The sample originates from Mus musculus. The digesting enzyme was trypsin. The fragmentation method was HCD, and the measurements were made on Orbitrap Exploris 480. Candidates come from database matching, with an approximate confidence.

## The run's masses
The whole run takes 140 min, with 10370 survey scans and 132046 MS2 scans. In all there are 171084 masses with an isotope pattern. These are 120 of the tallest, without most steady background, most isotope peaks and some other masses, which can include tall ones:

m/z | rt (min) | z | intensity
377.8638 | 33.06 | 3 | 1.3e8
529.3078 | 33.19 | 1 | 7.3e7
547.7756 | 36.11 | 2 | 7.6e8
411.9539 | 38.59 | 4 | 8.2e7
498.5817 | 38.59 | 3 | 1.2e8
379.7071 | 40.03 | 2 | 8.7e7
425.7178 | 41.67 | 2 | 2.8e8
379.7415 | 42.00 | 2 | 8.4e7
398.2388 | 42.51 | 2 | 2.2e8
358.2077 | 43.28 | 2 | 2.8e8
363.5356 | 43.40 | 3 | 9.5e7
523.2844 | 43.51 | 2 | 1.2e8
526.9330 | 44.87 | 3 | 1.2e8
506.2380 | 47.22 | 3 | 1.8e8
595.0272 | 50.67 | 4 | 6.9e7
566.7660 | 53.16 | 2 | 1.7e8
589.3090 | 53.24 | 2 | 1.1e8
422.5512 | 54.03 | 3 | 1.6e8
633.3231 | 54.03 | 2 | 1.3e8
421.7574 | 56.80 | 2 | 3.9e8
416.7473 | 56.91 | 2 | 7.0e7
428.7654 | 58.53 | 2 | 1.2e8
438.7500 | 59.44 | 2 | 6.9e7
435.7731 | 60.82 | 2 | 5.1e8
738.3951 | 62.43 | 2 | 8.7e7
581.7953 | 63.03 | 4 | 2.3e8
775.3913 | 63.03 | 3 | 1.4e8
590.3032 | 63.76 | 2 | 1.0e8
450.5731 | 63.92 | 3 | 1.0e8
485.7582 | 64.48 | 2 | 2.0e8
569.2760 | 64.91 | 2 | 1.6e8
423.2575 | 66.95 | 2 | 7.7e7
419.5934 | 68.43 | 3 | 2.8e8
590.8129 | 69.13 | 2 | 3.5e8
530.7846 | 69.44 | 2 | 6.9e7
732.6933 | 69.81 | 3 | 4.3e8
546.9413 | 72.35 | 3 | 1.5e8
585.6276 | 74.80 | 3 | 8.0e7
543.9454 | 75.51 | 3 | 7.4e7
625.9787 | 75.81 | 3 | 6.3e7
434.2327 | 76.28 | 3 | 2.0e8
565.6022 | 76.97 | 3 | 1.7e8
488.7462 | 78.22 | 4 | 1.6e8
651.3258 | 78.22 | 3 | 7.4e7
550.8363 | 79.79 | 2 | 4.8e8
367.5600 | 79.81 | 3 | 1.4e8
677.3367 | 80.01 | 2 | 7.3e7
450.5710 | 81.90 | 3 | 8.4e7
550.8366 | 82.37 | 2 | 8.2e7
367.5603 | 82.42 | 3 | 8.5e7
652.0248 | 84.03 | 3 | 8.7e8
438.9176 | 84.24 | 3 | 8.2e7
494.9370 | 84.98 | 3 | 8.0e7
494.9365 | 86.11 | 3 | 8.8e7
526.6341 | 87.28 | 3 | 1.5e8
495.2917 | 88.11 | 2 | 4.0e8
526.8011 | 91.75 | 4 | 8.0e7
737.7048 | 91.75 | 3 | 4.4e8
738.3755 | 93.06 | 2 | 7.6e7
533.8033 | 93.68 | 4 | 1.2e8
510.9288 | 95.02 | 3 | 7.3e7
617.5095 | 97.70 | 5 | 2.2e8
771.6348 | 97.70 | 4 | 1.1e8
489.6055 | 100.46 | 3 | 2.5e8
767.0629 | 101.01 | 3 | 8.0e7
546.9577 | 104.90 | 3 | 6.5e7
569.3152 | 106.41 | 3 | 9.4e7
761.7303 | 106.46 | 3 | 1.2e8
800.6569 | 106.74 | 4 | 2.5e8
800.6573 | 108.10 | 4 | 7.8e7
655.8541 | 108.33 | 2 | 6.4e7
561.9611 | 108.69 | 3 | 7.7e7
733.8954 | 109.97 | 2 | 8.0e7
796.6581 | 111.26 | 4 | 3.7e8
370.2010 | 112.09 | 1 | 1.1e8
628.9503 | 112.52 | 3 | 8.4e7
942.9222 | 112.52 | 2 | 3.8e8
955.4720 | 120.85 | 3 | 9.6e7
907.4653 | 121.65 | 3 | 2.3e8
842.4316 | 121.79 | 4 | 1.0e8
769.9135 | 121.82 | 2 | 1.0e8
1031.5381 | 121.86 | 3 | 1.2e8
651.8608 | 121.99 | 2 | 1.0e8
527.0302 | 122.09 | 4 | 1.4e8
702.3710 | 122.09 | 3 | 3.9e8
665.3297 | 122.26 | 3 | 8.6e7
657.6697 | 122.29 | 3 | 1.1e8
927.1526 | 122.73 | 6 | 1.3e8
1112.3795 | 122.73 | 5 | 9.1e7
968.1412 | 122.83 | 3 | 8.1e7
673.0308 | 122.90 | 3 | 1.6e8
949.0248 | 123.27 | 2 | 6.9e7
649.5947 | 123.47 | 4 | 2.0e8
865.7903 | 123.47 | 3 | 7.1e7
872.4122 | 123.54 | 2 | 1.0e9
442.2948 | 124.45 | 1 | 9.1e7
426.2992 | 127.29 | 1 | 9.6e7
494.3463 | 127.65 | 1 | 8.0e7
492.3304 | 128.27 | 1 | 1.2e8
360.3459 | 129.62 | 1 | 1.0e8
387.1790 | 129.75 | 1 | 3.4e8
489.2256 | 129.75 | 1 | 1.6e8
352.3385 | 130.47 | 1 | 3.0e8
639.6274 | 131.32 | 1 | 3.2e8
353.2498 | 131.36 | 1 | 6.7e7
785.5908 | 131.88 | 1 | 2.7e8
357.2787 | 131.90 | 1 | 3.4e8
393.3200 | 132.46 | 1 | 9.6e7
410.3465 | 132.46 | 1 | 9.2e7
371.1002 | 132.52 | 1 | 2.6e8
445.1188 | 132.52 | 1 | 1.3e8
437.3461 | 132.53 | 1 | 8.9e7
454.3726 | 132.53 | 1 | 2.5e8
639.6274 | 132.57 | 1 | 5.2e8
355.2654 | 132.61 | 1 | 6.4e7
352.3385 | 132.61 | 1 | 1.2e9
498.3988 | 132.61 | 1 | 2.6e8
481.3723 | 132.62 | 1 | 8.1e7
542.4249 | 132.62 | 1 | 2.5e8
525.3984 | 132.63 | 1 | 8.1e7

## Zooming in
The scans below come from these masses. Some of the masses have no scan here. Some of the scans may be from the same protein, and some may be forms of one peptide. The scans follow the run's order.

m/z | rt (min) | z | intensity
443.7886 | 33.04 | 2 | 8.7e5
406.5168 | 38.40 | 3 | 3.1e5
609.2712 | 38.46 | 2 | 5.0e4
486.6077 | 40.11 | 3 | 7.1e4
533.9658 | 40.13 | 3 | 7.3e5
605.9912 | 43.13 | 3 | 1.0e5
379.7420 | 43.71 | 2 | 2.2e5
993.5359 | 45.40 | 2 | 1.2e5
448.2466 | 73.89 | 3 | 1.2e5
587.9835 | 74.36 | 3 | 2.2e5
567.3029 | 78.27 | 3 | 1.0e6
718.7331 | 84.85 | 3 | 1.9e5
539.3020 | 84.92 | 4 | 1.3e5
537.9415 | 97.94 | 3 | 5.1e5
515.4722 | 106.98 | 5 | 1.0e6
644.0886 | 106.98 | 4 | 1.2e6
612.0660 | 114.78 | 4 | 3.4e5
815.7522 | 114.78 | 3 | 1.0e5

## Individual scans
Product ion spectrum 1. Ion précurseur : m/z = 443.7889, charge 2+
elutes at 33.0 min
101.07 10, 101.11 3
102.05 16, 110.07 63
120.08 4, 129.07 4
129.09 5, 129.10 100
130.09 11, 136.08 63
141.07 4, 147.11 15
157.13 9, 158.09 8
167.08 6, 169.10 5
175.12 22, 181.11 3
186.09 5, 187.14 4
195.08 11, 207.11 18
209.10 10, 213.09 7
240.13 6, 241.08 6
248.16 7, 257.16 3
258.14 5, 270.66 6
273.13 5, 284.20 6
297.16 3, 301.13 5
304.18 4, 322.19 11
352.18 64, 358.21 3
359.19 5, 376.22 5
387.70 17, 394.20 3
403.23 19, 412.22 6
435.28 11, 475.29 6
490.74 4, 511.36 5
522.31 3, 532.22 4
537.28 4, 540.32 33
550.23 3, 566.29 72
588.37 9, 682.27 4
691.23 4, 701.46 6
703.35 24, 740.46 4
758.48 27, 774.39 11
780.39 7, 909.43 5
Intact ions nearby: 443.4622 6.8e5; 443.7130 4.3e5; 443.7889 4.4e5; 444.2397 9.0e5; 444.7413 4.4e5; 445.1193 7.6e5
Best match: KGILVQTK - 90%
Fragment ions:
ion	m/z
Imm-Q	101.07
a1	101.11
y1-H2O	129.10
y1-NH3	130.09
y1	147.11
b2-NH3	169.10
y2	248.16
y3-H2O	358.21
y3-NH3	359.19
y3	376.22
p-NH3^2	435.28
y4	475.29
b5	511.36
y5	588.37
y6	701.46
b7	740.46
y7	758.48

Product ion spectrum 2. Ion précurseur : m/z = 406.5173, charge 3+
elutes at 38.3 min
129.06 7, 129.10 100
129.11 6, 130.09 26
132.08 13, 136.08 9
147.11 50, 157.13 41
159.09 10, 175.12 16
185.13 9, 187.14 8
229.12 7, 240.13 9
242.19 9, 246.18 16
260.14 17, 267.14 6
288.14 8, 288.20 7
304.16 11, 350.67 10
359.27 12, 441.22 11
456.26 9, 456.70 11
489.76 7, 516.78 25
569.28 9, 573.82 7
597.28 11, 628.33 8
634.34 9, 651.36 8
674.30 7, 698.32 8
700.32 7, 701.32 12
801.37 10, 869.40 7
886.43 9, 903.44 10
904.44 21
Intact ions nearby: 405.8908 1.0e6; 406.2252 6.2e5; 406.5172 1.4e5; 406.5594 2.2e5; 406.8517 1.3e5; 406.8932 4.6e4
Best match: TWETMQHER - 99%
Fragment ions:
ion	m/z
Imm-R	129.11
Imm-W	159.09
y1	175.12
a2	260.14
b2	288.14
y2	304.16
y5^2	350.67
y3	441.22
y7-H2O^2	456.70
y4	569.28
y5	700.32
y6	801.37

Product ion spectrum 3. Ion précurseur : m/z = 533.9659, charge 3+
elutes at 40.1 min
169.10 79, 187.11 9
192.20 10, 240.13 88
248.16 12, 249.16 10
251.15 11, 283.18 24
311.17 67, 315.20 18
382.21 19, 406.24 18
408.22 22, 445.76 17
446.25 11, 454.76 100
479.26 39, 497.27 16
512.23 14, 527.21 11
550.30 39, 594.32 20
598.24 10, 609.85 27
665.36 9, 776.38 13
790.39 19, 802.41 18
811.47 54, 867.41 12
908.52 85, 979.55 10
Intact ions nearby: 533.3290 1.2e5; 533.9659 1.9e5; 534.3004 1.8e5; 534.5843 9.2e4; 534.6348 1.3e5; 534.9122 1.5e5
Best match: AAPAAPAAAPPAEKAPAK - 98%
Fragment ions:
ion	m/z
internal AP	169.10
b3	240.13
y5-NH3^2	249.16
a4	283.18
b4	311.17
y3	315.20
b5	382.21
y8^2	406.24
internal PAAPA	408.22
y9-H2O^2	445.76
y9-NH3^2	446.25
y9^2	454.76
b6	479.26
internal PAEKA	497.27
b7	550.30
internal PPAEKA	594.32
y13^2	609.85
y8	811.47
y9	908.52
y10	979.55

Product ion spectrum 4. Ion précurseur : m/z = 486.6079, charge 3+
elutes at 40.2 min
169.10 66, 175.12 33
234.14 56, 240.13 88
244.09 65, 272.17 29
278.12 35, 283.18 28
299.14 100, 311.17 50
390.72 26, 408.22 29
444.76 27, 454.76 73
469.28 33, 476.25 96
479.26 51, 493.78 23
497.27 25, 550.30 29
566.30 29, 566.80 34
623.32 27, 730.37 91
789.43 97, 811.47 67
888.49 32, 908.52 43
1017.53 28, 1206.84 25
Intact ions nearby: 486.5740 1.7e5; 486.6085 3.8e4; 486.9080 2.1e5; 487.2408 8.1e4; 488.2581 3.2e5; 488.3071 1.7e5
Against scan 3, this peptide measures about 142.07 Da lighter. The two peak together, so the shorter may have broken off the longer in the ion source. Shared peaks include that scan's y8, y9 and y9^2. Shifted by that mass: that scan's b4 to 169.10 (b2 here), b5 to 240.13 (b3 here), b7 to 408.22 (b5 here).
Best match: PAAPAAAPPAEKAPAK - 90%
Fragment ions:
ion	m/z
b2	169.10
b3	240.13
internal AAPA	311.17
b5	408.22
y9^2	454.76
b6	479.26
b7	550.30
y8	811.47
y9	908.52

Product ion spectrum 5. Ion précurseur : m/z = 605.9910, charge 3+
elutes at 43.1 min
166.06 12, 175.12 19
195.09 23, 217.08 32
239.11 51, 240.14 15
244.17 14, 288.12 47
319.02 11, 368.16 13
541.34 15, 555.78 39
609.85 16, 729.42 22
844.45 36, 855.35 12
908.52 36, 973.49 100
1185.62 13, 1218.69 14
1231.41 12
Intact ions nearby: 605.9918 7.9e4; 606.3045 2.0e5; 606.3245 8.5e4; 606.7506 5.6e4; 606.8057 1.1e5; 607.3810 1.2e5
Best match: SEAAPAAPAAAPPAEKAPAK - 90%
Fragment ions:
ion	m/z
b2	217.08
internal AAP	240.14
b3	288.12
y13^2	609.85
y16^2	729.42
y9	908.52
y13	1218.69

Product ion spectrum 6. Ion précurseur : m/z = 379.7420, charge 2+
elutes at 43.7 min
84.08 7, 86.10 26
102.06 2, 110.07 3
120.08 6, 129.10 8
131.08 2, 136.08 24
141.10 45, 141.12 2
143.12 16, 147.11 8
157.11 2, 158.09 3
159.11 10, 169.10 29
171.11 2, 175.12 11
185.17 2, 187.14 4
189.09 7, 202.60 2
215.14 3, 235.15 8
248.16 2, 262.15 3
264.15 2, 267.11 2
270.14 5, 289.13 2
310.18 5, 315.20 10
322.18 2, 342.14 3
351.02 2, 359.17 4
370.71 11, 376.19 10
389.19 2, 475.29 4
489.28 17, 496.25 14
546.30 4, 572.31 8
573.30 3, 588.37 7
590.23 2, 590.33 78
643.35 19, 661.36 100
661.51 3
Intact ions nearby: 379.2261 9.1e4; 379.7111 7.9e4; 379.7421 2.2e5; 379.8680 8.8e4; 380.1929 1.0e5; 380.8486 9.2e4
Against scan 1, this peptide measures about 128.09 Da lighter. Shared peaks include scan 1's y1, y2, y4 and y5.
Best match: GILVQTK - 75% / LGLEAKK - 5%
Fragment ions, taking the likeliest candidate:
ion	m/z
Imm-K-NH3	84.08
Imm-L/I	86.10
y1-H2O	129.10
a2	143.12
y1	147.11
b2	171.11
y2	248.16
y4	475.29
y5	588.37

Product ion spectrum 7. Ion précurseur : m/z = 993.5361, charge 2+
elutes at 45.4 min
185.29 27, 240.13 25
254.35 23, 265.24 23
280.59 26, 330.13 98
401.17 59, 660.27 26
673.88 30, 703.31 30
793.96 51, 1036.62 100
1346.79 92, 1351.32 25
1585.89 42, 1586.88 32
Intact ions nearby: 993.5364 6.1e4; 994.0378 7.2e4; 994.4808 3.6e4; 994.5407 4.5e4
Best match: [Acetyl]-SEAAPAAPAAAPPAEKAPAKK - 60%
Fragment ions:
ion	m/z
internal AAP	240.13
b3	330.13
b4	401.17
y14^2	673.88
y10	1036.62
y14	1346.79
y17	1585.89

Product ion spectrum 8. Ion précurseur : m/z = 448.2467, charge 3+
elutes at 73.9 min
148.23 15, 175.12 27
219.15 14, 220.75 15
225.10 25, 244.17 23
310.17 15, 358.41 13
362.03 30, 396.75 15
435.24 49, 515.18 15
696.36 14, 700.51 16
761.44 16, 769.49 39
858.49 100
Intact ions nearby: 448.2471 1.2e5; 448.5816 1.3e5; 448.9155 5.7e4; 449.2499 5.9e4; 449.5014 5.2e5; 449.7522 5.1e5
Best match: LFSHPNIVPYR - 99%
Fragment ions:
ion	m/z
y1	175.12
internal SH	225.10
y3	435.24
b6	696.36
y6	761.44
y7	858.49

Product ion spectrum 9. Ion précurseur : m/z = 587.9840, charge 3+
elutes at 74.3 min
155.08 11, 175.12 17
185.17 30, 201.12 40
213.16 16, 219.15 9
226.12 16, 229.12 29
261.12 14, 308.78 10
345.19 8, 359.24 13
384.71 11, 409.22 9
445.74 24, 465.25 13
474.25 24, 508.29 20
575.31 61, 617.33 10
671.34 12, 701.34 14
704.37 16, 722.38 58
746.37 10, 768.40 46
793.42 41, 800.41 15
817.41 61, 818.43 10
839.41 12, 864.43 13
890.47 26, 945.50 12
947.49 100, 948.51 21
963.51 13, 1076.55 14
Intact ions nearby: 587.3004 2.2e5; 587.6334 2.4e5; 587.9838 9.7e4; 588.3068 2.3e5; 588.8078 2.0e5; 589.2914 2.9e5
Best match: KGEIFELKAELNNEK - 90%
Fragment ions:
ion	m/z
b7^2	409.22
b5	575.31
y5	617.33
b6	704.37
y6	746.37
b7-NH3	800.41
y7	817.41
y8	945.50
Probable second peptide in the scan: VEGPAFTDAIR (2+), giving y1 175.12, b2 229.12, y3 359.24, y6 722.38, y7 793.42, y8 890.47, y9 947.49

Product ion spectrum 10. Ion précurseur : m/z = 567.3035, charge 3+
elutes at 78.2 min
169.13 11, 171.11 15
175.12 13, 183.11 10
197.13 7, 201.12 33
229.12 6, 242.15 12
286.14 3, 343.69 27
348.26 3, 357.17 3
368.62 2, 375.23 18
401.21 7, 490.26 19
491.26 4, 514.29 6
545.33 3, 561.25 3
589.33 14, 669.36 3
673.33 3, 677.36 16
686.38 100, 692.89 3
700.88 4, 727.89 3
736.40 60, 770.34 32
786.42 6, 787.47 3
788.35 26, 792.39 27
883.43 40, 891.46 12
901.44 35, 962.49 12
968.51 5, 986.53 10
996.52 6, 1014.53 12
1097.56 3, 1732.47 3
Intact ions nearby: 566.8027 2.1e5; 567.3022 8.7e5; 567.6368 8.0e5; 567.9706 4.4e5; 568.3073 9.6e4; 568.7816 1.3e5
Best match: EVSGSRGDLIPVDSLR - 99%
Fragment ions:
ion	m/z
internal PV-CO	169.13
y1	175.12
internal PV	197.13
a2	201.12
b2	229.12
internal GDL	286.14
y6^2	343.69
y3	375.23
y4	490.26
y9^2	514.29
y5	589.33
y6-NH3	669.36
b7	673.33
y6	686.38
y14-NH3^2	727.89
y14^2	736.40
b8-H2O	770.34
b8	788.35
b9-H2O	883.43
b9	901.44
a10	986.53
b10	1014.53

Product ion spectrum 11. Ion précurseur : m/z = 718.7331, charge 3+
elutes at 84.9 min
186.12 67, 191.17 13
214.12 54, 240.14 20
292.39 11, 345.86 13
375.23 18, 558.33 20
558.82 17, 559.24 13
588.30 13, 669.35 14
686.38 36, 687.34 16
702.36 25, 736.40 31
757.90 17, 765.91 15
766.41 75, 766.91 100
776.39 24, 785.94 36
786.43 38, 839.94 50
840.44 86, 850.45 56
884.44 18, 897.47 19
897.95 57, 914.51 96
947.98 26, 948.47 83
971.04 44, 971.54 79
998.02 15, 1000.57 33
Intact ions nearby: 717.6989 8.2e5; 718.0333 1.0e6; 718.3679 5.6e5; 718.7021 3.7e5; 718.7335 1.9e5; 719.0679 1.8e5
Against scan 10, this peptide measures about 454.29 Da heavier. Shared peaks include that scan's y3, y6 and y14^2.
Best match: NVIKEVSGSRGDLIPVDSLR - 90%
Fragment ions:
ion	m/z
a2	186.12
b2	214.12
y3	375.23
y6-NH3	669.35
y6	686.38
y14^2	736.40
y15^2	785.94
y15^2 M+1	786.43
y16^2	850.45
b9-NH3	897.47
b9	914.51
y18^2	971.04
y18^2 M+1	971.54

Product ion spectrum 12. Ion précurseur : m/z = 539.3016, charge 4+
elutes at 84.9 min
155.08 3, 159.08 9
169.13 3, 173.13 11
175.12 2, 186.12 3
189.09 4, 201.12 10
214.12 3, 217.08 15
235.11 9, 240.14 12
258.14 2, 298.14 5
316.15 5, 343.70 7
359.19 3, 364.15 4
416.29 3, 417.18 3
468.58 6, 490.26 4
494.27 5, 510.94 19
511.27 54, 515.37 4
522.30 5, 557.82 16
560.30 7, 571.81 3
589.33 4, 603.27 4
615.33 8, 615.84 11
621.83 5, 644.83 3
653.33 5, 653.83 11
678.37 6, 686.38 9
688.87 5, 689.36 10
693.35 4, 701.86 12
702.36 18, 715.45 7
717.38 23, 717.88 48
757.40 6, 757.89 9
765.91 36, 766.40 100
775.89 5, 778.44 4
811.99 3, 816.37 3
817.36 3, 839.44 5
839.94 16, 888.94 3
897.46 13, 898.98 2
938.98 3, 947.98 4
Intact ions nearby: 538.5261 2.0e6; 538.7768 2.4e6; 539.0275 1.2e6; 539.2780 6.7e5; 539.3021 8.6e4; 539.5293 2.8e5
Against scan 10, the neutral mass is about 454.29 Da heavier. Shared peaks include scan 10's y1, y4, y5, y6 and y6^2.
Best match: NVIKEVSGSRGDLIPVDSLR - 90%
Fragment ions:
ion	m/z
y1	175.12
a2	186.12
b2	214.12
y6^2	343.70
y4	490.26
y5	589.33
b12^2	621.83
b13^2	678.37
y6	686.38
b9-NH3	897.46
Probable second peptide in the scan: GTVTDFPGFDGRADAEVLRK (4+), giving b2 159.08, b3 258.14, b4 359.19, y3 416.29, y4 515.37, y6 715.45

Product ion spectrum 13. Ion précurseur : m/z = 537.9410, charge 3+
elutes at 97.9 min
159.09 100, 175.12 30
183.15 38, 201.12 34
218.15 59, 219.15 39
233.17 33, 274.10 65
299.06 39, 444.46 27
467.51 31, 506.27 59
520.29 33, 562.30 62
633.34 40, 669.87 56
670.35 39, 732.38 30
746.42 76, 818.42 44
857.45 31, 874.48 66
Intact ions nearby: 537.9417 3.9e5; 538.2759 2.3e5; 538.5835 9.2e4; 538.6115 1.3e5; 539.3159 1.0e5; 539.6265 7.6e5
Best match: SGEVDLHQLASAWAK - 99%
Fragment ions:
ion	m/z
Imm-W	159.09
y2-NH3	201.12
y2	218.15
b3	274.10
y9^2	506.27
y5	562.30
y6	633.34
y12^2	669.87
y7	746.42
y8-NH3	857.45
y8	874.48

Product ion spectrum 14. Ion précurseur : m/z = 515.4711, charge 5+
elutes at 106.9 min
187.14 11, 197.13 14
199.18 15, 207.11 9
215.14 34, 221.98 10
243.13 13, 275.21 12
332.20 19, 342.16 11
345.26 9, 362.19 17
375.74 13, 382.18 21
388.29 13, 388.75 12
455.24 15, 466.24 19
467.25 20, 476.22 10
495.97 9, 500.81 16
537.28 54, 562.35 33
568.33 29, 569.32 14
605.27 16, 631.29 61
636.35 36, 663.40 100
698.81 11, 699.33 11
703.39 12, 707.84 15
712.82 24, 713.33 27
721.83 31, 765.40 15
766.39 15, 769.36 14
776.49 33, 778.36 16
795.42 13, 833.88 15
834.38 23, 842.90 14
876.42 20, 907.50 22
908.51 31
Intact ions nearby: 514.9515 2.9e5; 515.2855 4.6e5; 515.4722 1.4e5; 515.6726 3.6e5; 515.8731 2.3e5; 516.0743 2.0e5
Best match: EIHQDWANREYIEIITSSIKK - 90%
Fragment ions:
ion	m/z
a2	215.14
b2	243.13
y2	275.21
y6^2	332.20
b3-H2O	362.19
y3	388.29
y7^2	388.75
y9-H2O^2	500.81
y5	562.35
b5-H2O	605.27
b10-H2O^2	631.29
y6	663.40
y12-H2O^2	703.39
b11-H2O^2	712.82
b11-NH3^2	713.33
b11^2	721.83
b12-H2O^2	769.36
y7	776.49
b12^2	778.36
b13-H2O^2	833.88
b13-NH3^2	834.38
b13^2	842.90
Probable second peptide in the scan: LGFHLPLEVAYQR (3+), giving b4 455.24, y3 466.24, y4 537.28, b5 568.33, y5 636.35, b8 907.50

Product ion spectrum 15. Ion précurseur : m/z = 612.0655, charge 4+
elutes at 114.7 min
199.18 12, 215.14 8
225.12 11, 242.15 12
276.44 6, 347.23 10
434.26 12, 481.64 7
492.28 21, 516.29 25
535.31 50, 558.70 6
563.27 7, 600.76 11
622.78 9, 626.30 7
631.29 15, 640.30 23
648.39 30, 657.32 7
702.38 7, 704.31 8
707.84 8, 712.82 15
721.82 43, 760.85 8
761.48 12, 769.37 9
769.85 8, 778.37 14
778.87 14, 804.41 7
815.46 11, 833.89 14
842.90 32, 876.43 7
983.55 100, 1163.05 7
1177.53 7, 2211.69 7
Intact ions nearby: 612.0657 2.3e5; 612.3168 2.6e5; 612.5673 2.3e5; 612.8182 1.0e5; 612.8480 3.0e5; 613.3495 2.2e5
Relative to scan 14, the neutral mass is about 128.09 Da lighter. Shared peaks include scan 14's b11^2, b12^2 and b13^2. Moved by the same mass: scan 14's y5 to 434.26 (y4 here), y6 to 535.31 (y5 here), y7 to 648.39 (y6 here).
Best match: EIHQDWANREYIEIITSSIK - 90%
Fragment ions:
ion	m/z
a2	215.14
b2-H2O	225.12
y3	347.23
y4	434.26
y5	535.31
b10-H2O^2	631.29
b10^2	640.30
y6	648.39
b11-H2O^2	712.82
b11^2	721.82
y7	761.48
b12-H2O^2	769.37
b12-NH3^2	769.85
b12^2	778.37
b12^2 M+1	778.87
b13-H2O^2	833.89
b13^2	842.90
Probable second peptide in the scan: LQPALWPFPR (2+), giving b2 242.15, y4 516.29, y5 702.38, y6 815.46, y8 983.55

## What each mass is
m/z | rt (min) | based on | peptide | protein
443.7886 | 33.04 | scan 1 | KGILVQTK | H1-2
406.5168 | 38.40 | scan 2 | TWETMQHER | Gsdmd
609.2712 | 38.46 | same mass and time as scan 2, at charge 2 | TWETMQHER | Gsdmd
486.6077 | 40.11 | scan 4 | PAAPAAAPPAEKAPAK | H1-2
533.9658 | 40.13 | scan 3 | AAPAAPAAAPPAEKAPAK | H1-2
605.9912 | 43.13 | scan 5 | SEAAPAAPAAAPPAEKAPAK | H1-2
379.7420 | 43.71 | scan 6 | GILVQTK (uncertain) | H1-2, if the peptide is right
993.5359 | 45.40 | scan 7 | [Acetyl]-SEAAPAAPAAAPPAEKAPAKK (uncertain) | H1-2, if the peptide is right
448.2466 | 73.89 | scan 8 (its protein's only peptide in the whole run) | LFSHPNIVPYR | Strada (rests on one peptide)
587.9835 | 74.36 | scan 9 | KGEIFELKAELNNEK | Ap2b1
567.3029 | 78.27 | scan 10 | EVSGSRGDLIPVDSLR | Gsdmd
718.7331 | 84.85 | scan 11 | NVIKEVSGSRGDLIPVDSLR | Gsdmd
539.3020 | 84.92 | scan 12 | NVIKEVSGSRGDLIPVDSLR | Gsdmd
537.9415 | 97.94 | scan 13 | SGEVDLHQLASAWAK | Ferry3
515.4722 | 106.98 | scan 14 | EIHQDWANREYIEIITSSIKK | Brk1
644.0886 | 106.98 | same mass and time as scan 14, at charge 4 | EIHQDWANREYIEIITSSIKK | Brk1
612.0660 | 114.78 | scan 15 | EIHQDWANREYIEIITSSIK | Brk1
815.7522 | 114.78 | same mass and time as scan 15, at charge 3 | EIHQDWANREYIEIITSSIK | Brk1

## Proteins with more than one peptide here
- Scans 1, 3, 4 and 5: 4 peptides of Histone H1.2 (H1-2, P15864). These scans cover residues 2-21 and 90-97 of its 212 residues. Scans 6 and 7 may belong here too.
- Scans 2, 10, 11 and 12: 3 peptides of Gasdermin-D (Gsdmd, Q9D8T2). These scans cover residues 11-30 and 130-138 of its 487 residues.
- Scans 14 and 15: 2 peptides of Protein BRICK1 (Brk1, Q91VR8). These scans cover residues 11-31 of its 75 residues.